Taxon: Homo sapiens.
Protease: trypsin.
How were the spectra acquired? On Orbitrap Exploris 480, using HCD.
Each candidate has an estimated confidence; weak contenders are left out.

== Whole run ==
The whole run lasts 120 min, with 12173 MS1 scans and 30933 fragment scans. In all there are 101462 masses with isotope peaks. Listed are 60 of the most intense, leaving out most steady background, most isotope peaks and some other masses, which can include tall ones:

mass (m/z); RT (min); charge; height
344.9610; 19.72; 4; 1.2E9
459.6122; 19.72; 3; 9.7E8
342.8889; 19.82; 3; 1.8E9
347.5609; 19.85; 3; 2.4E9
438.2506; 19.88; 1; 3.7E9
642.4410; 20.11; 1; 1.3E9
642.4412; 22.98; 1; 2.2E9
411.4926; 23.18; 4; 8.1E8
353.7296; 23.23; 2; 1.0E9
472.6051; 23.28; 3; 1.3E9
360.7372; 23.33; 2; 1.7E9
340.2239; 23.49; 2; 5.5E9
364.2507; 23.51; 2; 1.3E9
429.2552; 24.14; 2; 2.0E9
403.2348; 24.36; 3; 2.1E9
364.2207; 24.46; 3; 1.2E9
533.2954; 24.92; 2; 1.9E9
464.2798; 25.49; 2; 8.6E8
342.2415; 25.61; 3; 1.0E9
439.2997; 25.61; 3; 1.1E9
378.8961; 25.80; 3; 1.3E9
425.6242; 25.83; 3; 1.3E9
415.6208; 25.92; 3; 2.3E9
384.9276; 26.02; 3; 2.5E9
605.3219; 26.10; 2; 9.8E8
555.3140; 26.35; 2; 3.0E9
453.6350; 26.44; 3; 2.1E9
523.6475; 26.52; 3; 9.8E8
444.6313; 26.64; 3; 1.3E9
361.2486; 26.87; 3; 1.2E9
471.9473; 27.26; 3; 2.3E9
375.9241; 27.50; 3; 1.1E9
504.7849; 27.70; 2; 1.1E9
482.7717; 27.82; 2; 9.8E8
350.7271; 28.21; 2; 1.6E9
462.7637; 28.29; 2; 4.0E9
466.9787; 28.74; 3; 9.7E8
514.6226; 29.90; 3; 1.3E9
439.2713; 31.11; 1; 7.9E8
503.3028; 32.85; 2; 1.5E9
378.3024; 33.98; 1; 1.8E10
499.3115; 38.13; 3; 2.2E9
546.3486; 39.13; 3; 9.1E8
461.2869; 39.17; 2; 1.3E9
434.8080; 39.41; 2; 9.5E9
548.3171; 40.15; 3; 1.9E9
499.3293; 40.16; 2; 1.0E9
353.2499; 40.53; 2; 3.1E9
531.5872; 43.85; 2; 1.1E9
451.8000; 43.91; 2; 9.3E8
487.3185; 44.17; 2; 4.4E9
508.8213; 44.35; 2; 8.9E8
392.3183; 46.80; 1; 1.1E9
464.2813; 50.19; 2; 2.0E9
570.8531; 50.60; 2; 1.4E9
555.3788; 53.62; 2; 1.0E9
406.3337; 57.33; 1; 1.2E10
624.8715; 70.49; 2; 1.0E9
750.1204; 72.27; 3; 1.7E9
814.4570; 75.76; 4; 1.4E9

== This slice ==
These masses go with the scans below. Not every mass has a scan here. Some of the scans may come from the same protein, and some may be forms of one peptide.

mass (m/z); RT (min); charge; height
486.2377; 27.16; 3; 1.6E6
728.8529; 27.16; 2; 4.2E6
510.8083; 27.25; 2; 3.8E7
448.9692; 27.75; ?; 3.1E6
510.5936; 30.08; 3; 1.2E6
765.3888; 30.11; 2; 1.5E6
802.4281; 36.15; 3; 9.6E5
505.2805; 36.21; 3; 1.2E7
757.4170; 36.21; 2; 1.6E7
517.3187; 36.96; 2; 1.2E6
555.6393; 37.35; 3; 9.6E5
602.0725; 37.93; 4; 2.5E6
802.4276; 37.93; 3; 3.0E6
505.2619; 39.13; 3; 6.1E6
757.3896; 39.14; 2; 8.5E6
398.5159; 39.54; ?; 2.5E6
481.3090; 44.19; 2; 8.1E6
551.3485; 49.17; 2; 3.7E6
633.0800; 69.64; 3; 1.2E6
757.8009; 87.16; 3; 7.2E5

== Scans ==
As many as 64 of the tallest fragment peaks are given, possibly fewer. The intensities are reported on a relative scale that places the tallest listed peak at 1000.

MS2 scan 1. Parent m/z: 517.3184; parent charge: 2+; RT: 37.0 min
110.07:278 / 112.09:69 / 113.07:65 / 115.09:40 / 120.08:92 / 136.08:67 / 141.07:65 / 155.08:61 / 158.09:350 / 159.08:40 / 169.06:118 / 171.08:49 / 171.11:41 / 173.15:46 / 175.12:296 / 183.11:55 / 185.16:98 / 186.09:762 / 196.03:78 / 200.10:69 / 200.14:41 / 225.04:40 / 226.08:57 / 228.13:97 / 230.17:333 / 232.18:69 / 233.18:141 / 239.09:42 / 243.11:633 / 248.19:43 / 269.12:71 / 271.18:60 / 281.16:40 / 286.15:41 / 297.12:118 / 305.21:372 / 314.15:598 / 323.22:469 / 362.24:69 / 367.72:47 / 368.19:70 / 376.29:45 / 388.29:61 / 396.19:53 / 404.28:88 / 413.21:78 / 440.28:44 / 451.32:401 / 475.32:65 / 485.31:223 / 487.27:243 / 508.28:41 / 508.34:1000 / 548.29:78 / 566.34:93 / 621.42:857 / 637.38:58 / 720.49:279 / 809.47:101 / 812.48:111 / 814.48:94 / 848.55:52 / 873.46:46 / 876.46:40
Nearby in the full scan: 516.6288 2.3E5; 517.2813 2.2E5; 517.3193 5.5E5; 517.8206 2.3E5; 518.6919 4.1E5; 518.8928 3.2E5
Putative peptide: NAGAVIGK[TMTpro] (secure, 99%)
Assignments:
m/z 158.09: a(2)
m/z 169.06: b(2)-NH3
m/z 171.11: int AV
m/z 186.09: b(2)
m/z 200.10: int AGA
m/z 226.08: b(3)-NH3
m/z 228.13: int GAV
m/z 243.11: b(3)
m/z 286.15: a(4)
m/z 297.12: b(4)-NH3
m/z 305.21: whole tag
m/z 314.15: b(4)
m/z 396.19: b(5)-NH3
m/z 413.21: b(5)
m/z 451.32: y(1)
m/z 508.34: y(2)
m/z 621.42: y(3)
m/z 720.49: y(4)
m/z 848.55: y(6)

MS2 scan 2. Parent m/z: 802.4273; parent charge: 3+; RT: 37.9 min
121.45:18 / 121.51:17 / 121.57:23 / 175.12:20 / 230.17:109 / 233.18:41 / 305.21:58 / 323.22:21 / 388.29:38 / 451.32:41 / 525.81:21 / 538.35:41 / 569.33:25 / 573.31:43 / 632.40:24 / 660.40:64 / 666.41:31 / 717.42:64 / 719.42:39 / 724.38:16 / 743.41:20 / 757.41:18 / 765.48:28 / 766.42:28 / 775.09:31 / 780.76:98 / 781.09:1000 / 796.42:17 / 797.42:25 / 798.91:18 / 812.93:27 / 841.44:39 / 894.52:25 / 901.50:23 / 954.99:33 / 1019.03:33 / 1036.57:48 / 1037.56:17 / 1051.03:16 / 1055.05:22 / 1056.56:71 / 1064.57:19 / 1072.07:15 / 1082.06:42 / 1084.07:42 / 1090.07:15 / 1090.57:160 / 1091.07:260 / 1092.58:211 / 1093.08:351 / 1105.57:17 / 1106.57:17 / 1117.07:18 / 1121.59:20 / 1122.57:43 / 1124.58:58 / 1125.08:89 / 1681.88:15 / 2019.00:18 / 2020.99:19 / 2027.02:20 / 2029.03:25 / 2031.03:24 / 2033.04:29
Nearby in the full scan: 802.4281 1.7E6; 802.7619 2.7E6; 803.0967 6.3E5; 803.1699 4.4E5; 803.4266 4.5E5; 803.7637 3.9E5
Putative peptide: [Acetyl]-ANK[TMTpro]GPSYGM[Oxidation]SREVQSK[TMTpro] (probable, 90%)
Assignments:
m/z 305.21: whole tag
m/z 451.32: y(1)
m/z 525.81: y(6)++
m/z 538.35: y(2)
m/z 569.33: y(7)++
m/z 632.40: a(3)
m/z 660.40: b(3)
m/z 666.41: y(3)
m/z 717.42: b(4)
m/z 765.48: y(4)
m/z 781.09: parent-CH4SO+++
m/z 894.52: y(5)
m/z 901.50: b(6)
m/z 1036.57: a(7)
m/z 1064.57: b(7)
m/z 1121.59: b(8)
m/z 1681.88: y(13)-CH4SO

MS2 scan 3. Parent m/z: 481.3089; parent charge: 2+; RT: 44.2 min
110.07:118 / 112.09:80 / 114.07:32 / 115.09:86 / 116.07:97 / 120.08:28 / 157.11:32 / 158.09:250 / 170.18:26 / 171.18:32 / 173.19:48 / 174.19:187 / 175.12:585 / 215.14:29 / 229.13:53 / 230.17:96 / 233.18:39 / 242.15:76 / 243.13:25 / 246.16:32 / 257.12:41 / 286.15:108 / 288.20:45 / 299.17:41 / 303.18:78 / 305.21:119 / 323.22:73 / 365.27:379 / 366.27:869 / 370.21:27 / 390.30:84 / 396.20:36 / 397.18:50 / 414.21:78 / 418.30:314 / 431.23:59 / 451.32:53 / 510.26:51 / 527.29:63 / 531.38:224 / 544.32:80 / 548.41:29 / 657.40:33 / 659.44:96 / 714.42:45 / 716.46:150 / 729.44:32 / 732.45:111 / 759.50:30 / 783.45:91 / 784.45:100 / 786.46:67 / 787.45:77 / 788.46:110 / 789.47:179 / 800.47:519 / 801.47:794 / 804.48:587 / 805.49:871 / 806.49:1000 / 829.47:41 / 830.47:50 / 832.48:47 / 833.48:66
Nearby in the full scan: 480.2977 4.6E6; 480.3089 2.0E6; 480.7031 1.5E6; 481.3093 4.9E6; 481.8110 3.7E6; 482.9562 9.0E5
Putative peptide: [TMTpro]-ILGAGAR (secure, 98%)
Assignments:
m/z 112.09: immonium R-NH3
m/z 157.11: y(1)-H2O
m/z 158.09: y(1)-NH3
m/z 175.12: y(1)
m/z 229.13: y(2)-NH3
m/z 242.15: int LGA
m/z 246.16: y(2)
m/z 257.12: int GAGA
m/z 286.15: y(3)-NH3
m/z 299.17: int LGAG
m/z 303.18: y(3)
m/z 305.21: whole tag
m/z 390.30: a(1)
m/z 414.21: y(5)-NH3
m/z 418.30: b(1)
m/z 431.23: y(5)
m/z 527.29: y(6)-NH3
m/z 531.38: b(2)
m/z 544.32: y(6)
m/z 659.44: b(4)
m/z 716.46: b(5)

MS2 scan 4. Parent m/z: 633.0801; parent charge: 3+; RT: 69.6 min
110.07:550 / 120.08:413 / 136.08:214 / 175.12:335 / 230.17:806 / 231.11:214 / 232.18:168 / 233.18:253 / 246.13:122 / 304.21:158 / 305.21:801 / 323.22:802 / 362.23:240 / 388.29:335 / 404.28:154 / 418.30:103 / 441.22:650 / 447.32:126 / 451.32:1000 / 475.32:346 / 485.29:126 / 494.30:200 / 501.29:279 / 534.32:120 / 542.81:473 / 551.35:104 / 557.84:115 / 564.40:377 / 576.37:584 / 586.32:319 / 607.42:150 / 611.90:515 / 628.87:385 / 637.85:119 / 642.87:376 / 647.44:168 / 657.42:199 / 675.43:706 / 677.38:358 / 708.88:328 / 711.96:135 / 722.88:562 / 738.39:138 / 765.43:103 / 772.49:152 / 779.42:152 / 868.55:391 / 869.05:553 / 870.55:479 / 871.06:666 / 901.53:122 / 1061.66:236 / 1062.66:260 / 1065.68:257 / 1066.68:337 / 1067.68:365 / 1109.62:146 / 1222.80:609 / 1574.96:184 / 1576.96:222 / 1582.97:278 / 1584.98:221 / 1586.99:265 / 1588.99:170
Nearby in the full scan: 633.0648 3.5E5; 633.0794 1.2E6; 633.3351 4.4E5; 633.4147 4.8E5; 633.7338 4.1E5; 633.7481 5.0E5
Putative peptide: [TMTpro]-GITVPEK[TMTpro]LK[TMTpro] (secure, 99%)
Assignments:
m/z 305.21: whole tag
m/z 362.23: b(1)
m/z 447.32: a(2)
m/z 451.32: y(1)
m/z 475.32: b(2)
m/z 564.40: y(2)
m/z 576.37: b(3)
m/z 611.90: y(5)++
m/z 647.44: a(4)
m/z 657.42: b(4)-H2O
m/z 675.43: b(4)
m/z 711.96: y(7)++
m/z 772.49: b(5)
m/z 901.53: b(6)
m/z 1222.80: y(5)

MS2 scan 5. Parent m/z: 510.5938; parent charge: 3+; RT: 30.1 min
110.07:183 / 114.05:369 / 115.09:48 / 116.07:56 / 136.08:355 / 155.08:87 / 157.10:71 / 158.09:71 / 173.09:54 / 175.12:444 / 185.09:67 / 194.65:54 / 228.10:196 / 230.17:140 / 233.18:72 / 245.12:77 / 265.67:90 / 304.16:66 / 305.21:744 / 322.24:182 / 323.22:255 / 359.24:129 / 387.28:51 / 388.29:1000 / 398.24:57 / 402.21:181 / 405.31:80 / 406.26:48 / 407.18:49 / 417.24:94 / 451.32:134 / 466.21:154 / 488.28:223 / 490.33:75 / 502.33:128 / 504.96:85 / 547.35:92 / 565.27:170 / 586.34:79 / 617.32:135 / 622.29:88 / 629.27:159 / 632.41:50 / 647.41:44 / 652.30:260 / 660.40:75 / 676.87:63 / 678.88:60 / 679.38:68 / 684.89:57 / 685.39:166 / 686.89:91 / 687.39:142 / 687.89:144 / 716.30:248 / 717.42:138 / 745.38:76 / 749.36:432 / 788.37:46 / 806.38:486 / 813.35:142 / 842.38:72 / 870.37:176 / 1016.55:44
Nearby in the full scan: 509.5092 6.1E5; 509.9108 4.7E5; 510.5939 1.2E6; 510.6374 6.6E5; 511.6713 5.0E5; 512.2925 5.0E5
Putative peptide: [Acetyl]-ANK[TMTpro]GPSYGM[Oxidation]SR (secure, 99%)
Assignments:
m/z 114.05: b(1)
m/z 136.08: immonium Y
m/z 158.09: y(1)-NH3
m/z 175.12: y(1)
m/z 228.10: b(2)
m/z 245.12: y(2)-NH3
m/z 305.21: whole tag
m/z 402.21: y(4)-CH4SO
m/z 407.18: y(7)++
m/z 466.21: y(4)
m/z 565.27: y(5)-CH4SO
m/z 629.27: y(5)
m/z 632.41: a(3)
m/z 652.30: y(6)-CH4SO
m/z 660.40: b(3)
m/z 716.30: y(6)
m/z 717.42: b(4)
m/z 749.36: y(7)-CH4SO
m/z 806.38: y(8)-CH4SO
m/z 813.35: y(7)
m/z 870.37: y(8)

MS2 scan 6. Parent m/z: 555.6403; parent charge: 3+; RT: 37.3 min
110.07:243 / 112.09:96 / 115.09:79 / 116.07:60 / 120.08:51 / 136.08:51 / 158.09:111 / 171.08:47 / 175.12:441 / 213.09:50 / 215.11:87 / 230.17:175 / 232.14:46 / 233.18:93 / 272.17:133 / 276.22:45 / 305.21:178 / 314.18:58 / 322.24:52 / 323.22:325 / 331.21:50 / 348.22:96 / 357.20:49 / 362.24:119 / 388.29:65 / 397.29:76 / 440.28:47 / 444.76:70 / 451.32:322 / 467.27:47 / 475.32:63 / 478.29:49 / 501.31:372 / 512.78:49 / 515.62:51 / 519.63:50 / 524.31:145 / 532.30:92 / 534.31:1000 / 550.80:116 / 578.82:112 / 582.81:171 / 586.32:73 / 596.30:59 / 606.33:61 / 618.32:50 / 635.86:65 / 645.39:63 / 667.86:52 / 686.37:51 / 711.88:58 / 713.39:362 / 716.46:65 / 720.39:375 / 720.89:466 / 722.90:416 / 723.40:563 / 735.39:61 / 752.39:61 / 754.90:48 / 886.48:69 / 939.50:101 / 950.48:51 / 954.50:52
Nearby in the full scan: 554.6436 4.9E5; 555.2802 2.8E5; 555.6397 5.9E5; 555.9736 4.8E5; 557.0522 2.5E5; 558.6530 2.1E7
Putative peptide: [TMTpro]-GM[Oxidation]SISRPN[Deamidated]AVVGR (secure, 99%)
Assignments:
m/z 112.09: immonium R-NH3
m/z 158.09: y(1)-NH3
m/z 175.12: y(1)
m/z 215.11: y(2)-NH3
m/z 232.14: y(2)
m/z 305.21: whole tag
m/z 314.18: y(3)-NH3
m/z 331.21: y(3)
m/z 357.20: y(7)++
m/z 362.24: b(1)
m/z 501.31: y(5)
m/z 532.30: b(3)-CH4SO
m/z 534.31: parent-CH4SO+++
m/z 578.82: y(11)++
m/z 582.81: b(8)++
m/z 596.30: b(3)
m/z 618.32: b(9)++
m/z 645.39: b(4)-CH4SO
m/z 667.86: b(10)++
m/z 713.39: y(7)
m/z 939.50: y(9)-NH3

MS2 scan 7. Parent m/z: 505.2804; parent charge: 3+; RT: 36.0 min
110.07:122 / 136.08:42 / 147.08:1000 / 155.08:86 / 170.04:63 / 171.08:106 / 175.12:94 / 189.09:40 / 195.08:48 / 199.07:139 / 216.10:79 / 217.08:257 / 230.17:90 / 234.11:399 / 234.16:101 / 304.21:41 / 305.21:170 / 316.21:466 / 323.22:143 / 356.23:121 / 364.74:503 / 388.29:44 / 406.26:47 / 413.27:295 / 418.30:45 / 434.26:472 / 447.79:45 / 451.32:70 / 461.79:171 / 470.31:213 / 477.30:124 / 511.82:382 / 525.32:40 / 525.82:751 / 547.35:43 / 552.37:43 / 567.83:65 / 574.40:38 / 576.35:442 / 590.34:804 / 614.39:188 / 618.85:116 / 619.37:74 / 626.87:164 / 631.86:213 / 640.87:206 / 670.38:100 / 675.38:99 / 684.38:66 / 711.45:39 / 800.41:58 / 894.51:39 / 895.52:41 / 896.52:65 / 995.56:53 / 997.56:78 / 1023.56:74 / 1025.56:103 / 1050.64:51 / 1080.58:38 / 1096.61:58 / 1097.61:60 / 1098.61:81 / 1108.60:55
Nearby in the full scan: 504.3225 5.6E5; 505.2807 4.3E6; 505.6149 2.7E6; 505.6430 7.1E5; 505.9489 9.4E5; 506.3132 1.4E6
Putative peptide: [TMTpro]-LRGPPPQETSQ (secure, 99%)
Assignments:
m/z 147.08: y(1)
m/z 155.08: int GP
m/z 171.08: int TS-H2O
m/z 189.09: int TS
m/z 216.10: y(2)-H2O
m/z 217.08: y(2)-NH3
m/z 234.11: y(2)
m/z 305.21: whole tag
m/z 316.21: b(3)++
m/z 356.23: b(4)-NH3++
m/z 364.74: b(4)++
m/z 413.27: b(5)++
m/z 418.30: b(1)
m/z 461.79: b(6)++
m/z 525.82: b(7)++
m/z 574.40: b(2)
m/z 590.34: b(8)++
m/z 614.39: b(3)-NH3
m/z 631.86: b(9)-H2O++
m/z 640.87: b(9)++
m/z 675.38: b(10)-H2O++
m/z 684.38: b(10)++
m/z 711.45: b(4)-NH3
m/z 1050.64: b(7)

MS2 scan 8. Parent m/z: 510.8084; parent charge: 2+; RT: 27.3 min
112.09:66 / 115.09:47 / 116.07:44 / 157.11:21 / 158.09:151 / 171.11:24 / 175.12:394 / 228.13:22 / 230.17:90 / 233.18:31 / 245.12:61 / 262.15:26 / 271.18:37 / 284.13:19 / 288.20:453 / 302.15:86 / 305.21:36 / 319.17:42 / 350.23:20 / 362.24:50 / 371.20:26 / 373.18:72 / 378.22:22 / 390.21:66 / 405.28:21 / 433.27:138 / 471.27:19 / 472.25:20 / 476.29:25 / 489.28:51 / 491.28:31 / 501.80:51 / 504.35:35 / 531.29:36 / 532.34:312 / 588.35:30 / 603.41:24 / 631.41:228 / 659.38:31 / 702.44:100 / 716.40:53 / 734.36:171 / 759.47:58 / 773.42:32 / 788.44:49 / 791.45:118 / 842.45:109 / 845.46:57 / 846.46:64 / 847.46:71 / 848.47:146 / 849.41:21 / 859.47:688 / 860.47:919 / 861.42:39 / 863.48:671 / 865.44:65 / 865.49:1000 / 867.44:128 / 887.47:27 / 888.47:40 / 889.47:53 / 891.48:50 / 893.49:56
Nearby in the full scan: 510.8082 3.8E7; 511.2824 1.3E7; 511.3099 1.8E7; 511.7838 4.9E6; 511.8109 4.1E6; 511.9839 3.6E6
Putative peptide: [TMTpro]-GAVVAGSR (secure, 99%)
Assignments:
m/z 112.09: immonium R-NH3
m/z 157.11: y(1)-H2O
m/z 158.09: y(1)-NH3
m/z 175.12: y(1)
m/z 228.13: int VAG
m/z 245.12: y(2)-NH3
m/z 262.15: y(2)
m/z 302.15: y(3)-NH3
m/z 305.21: whole tag
m/z 319.17: y(3)
m/z 362.24: b(1)
m/z 373.18: y(4)-NH3
m/z 390.21: y(4)
m/z 405.28: a(2)
m/z 433.27: b(2)
m/z 472.25: y(5)-NH3
m/z 489.28: y(5)
m/z 501.80: parent-H2O++
m/z 504.35: a(3)
m/z 532.34: b(3)
m/z 588.35: y(6)
m/z 603.41: a(4)
m/z 631.41: b(4)
m/z 659.38: y(7)
m/z 702.44: b(5)
m/z 759.47: b(6)

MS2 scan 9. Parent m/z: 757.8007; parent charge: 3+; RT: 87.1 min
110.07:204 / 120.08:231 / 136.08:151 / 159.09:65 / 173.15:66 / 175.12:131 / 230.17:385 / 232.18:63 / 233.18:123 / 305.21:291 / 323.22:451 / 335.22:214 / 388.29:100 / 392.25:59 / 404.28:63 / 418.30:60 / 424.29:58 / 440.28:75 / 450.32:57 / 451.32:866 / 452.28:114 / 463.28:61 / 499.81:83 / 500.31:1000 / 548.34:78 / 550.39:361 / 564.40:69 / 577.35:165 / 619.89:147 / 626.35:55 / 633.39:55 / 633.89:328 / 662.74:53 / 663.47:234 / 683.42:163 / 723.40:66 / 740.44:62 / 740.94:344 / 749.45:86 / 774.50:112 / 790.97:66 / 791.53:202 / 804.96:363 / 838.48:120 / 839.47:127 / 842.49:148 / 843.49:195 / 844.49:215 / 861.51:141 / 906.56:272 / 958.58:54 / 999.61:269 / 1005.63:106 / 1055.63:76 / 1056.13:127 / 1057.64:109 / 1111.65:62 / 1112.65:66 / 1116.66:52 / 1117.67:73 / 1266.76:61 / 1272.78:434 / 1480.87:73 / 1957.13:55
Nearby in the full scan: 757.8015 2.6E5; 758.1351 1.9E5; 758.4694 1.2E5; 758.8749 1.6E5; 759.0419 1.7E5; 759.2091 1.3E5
Putative peptide: [TMTpro]-FK[TMTpro]DPGLVDQLVK[TMTpro] (secure, 99%)
Assignments:
m/z 120.08: immonium F
m/z 305.21: whole tag
m/z 424.29: a(1)
m/z 451.32: y(1)
m/z 452.28: b(1)
m/z 500.31: b(3)++
m/z 548.34: int K[TMTpro]D
m/z 550.39: y(2)
m/z 577.35: b(5)++
m/z 633.89: b(6)++
m/z 663.47: y(3)
m/z 683.42: b(7)++
m/z 740.94: b(8)++
m/z 774.50: y(4)-NH3
m/z 791.53: y(4)
m/z 804.96: b(9)++
m/z 861.51: b(10)++
m/z 906.56: y(5)
m/z 999.61: b(3)
m/z 1005.63: y(6)
m/z 1266.76: b(6)
m/z 1272.78: y(9)
m/z 1480.87: b(8)

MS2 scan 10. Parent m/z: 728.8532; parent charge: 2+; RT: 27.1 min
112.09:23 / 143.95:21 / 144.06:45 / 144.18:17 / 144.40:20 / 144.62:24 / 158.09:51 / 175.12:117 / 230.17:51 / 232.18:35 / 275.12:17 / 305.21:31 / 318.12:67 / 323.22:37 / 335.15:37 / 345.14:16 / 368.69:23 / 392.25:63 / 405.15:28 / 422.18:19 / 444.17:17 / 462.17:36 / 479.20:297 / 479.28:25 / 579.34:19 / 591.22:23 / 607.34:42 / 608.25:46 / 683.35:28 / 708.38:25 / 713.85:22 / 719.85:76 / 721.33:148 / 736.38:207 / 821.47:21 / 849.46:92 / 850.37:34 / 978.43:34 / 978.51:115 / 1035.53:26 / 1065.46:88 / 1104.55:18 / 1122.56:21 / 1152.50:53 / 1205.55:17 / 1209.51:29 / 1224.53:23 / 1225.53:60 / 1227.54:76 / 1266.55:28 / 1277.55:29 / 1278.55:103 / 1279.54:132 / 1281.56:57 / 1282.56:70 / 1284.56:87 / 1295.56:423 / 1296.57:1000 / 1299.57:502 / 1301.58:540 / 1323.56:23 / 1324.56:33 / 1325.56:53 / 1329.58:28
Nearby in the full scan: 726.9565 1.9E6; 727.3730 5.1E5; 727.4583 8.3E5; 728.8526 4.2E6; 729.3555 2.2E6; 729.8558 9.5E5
Putative peptide: [TMTpro]-SSQELEGSC[Carbamidomethyl]R (secure, 99%)
Assignments:
m/z 112.09: immonium R-NH3
m/z 158.09: y(1)-NH3
m/z 175.12: y(1)
m/z 305.21: whole tag
m/z 318.12: y(2)-NH3
m/z 335.15: y(2)
m/z 345.14: int SQE
m/z 392.25: b(1)
m/z 405.15: y(3)-NH3
m/z 422.18: y(3)
m/z 462.17: y(4)-NH3
m/z 479.20: y(4)
m/z 479.28: b(2)
m/z 579.34: a(3)
m/z 591.22: y(5)-NH3
m/z 607.34: b(3)
m/z 608.25: y(5)
m/z 708.38: a(4)
m/z 719.85: parent-H2O++
m/z 721.33: y(6)
m/z 736.38: b(4)
m/z 821.47: a(5)
m/z 849.46: b(5)
m/z 850.37: y(7)
m/z 978.43: y(8)
m/z 978.51: b(6)
m/z 1035.53: b(7)
m/z 1065.46: y(9)
m/z 1104.55: b(8)-H2O
m/z 1122.56: b(8)

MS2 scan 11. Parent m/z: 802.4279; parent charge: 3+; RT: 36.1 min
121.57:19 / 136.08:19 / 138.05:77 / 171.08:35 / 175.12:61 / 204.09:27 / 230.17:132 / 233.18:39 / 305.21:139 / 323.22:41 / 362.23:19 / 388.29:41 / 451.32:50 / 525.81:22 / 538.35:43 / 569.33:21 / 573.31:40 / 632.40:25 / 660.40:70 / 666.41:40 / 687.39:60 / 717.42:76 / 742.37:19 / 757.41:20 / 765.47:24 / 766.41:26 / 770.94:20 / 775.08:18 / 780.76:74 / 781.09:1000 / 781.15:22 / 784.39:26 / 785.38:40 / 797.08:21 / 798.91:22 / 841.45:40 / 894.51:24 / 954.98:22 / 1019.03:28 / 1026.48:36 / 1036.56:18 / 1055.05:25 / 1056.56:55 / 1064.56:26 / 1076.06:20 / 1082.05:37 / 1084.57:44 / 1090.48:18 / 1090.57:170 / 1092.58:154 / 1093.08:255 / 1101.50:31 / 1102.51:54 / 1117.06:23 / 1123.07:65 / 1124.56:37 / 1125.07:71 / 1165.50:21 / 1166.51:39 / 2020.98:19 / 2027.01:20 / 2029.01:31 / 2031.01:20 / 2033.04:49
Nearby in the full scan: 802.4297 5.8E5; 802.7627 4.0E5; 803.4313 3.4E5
Same precursor as scan 2, but 2 min earlier. Shared peaks include scan 2's b(7), y(1), y(2), y(3), y(4), y(5), y(6)++ and y(7)++.
Putative peptide: [Acetyl]-ANK[TMTpro]GPSYGM[Oxidation]SREVQSK[TMTpro] (probable, 90%)
Assignments:
m/z 136.08: immonium Y
m/z 305.21: whole tag
m/z 451.32: y(1)
m/z 525.81: y(6)++
m/z 538.35: y(2)
m/z 569.33: y(7)++
m/z 632.40: a(3)
m/z 660.40: b(3)
m/z 666.41: y(3)
m/z 717.42: b(4)
m/z 765.47: y(4)
m/z 781.09: parent-CH4SO+++
m/z 894.51: y(5)
m/z 1064.56: b(7)

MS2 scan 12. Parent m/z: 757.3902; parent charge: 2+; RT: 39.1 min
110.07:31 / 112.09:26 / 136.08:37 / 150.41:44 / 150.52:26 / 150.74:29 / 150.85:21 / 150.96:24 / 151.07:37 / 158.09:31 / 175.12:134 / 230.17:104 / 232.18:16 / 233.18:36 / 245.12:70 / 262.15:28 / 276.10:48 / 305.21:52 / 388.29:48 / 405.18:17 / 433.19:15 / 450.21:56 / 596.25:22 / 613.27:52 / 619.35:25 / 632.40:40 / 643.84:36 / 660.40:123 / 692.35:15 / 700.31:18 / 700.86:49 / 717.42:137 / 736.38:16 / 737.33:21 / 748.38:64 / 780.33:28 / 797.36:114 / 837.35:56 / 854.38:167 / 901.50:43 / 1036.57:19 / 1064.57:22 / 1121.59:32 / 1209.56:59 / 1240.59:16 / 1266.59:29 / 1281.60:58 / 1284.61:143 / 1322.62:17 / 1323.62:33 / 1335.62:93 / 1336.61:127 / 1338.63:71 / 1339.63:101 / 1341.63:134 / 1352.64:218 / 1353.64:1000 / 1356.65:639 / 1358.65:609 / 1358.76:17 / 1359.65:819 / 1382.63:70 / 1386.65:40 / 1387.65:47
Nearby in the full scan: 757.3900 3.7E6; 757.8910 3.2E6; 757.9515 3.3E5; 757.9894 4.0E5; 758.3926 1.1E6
Against scan 5, this peptide measures about 15.99 Da lighter. Recurring here: that scan's b(3), b(4) and y(1). Shifted by that mass: scan 5's y(4) to 450.21, y(5) to 613.27, y(6) to 700.31, y(7) to 797.36, y(8) to 854.38.
Putative peptide: [Acetyl]-ANK[TMTpro]GPSYGMSR (secure, 99%)
Assignments:
m/z 112.09: immonium R-NH3
m/z 136.08: immonium Y
m/z 158.09: y(1)-NH3
m/z 175.12: y(1)
m/z 245.12: y(2)-NH3
m/z 262.15: y(2)
m/z 276.10: int GMS
m/z 305.21: whole tag
m/z 405.18: int GPSY
m/z 433.19: y(4)-NH3
m/z 450.21: y(4)
m/z 596.25: y(5)-NH3
m/z 613.27: y(5)
m/z 632.40: a(3)
m/z 643.84: y(9)++
m/z 660.40: b(3)
m/z 692.35: y(10)-NH3++
m/z 700.31: y(6)
m/z 700.86: y(10)++
m/z 717.42: b(4)
m/z 748.38: parent-H2O++
m/z 780.33: y(7)-NH3
m/z 797.36: y(7)
m/z 837.35: y(8)-NH3
m/z 854.38: y(8)
m/z 901.50: b(6)
m/z 1036.57: a(7)
m/z 1064.57: b(7)
m/z 1121.59: b(8)

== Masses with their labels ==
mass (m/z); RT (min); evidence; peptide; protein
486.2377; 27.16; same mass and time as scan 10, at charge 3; [TMTpro]-SSQELEGSC[Carbamidomethyl]R; ITGB2
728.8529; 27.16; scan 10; [TMTpro]-SSQELEGSC[Carbamidomethyl]R; ITGB2
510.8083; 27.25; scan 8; [TMTpro]-GAVVAGSR; SARS1
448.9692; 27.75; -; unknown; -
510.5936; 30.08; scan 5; [Acetyl]-ANK[TMTpro]GPSYGM[Oxidation]SR; TAGLN
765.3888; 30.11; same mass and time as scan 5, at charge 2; [Acetyl]-ANK[TMTpro]GPSYGM[Oxidation]SR; TAGLN
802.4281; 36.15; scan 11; [Acetyl]-ANK[TMTpro]GPSYGM[Oxidation]SREVQSK[TMTpro]; TAGLN
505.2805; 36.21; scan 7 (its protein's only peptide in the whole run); [TMTpro]-LRGPPPQETSQ; MYH11 (rests on one peptide)
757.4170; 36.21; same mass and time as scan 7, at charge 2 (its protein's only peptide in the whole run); [TMTpro]-LRGPPPQETSQ; MYH11 (rests on one peptide)
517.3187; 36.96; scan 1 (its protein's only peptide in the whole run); NAGAVIGK[TMTpro]; HNRNPK (rests on one peptide)
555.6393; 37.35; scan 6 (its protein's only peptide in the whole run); [TMTpro]-GM[Oxidation]SISRPN[Deamidated]AVVGR; B4GALT1 (rests on one peptide)
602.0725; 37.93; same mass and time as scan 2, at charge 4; [Acetyl]-ANK[TMTpro]GPSYGM[Oxidation]SREVQSK[TMTpro]; TAGLN
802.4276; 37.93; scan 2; [Acetyl]-ANK[TMTpro]GPSYGM[Oxidation]SREVQSK[TMTpro]; TAGLN
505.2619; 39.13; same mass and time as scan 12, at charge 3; [Acetyl]-ANK[TMTpro]GPSYGMSR; TAGLN
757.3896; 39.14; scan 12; [Acetyl]-ANK[TMTpro]GPSYGMSR; TAGLN
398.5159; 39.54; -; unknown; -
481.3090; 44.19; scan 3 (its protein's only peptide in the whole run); [TMTpro]-ILGAGAR; MRPS2 (rests on one peptide)
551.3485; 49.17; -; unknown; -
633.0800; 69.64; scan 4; [TMTpro]-GITVPEK[TMTpro]LK[TMTpro]; SARS1
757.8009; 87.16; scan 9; [TMTpro]-FK[TMTpro]DPGLVDQLVK[TMTpro]; SARS1

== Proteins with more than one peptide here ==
- Scans 2, 5, 11 and 12: 2 peptides of Transgelin (TAGLN, Q01995). These scans cover residues 2-17 of its 201 residues.
- Scans 4, 8 and 9: 3 peptides of Serine--tRNA ligase, cytoplasmic (SARS1, P49591). These scans cover residues 27-38, 185-192 and 449-457 of its 514 residues.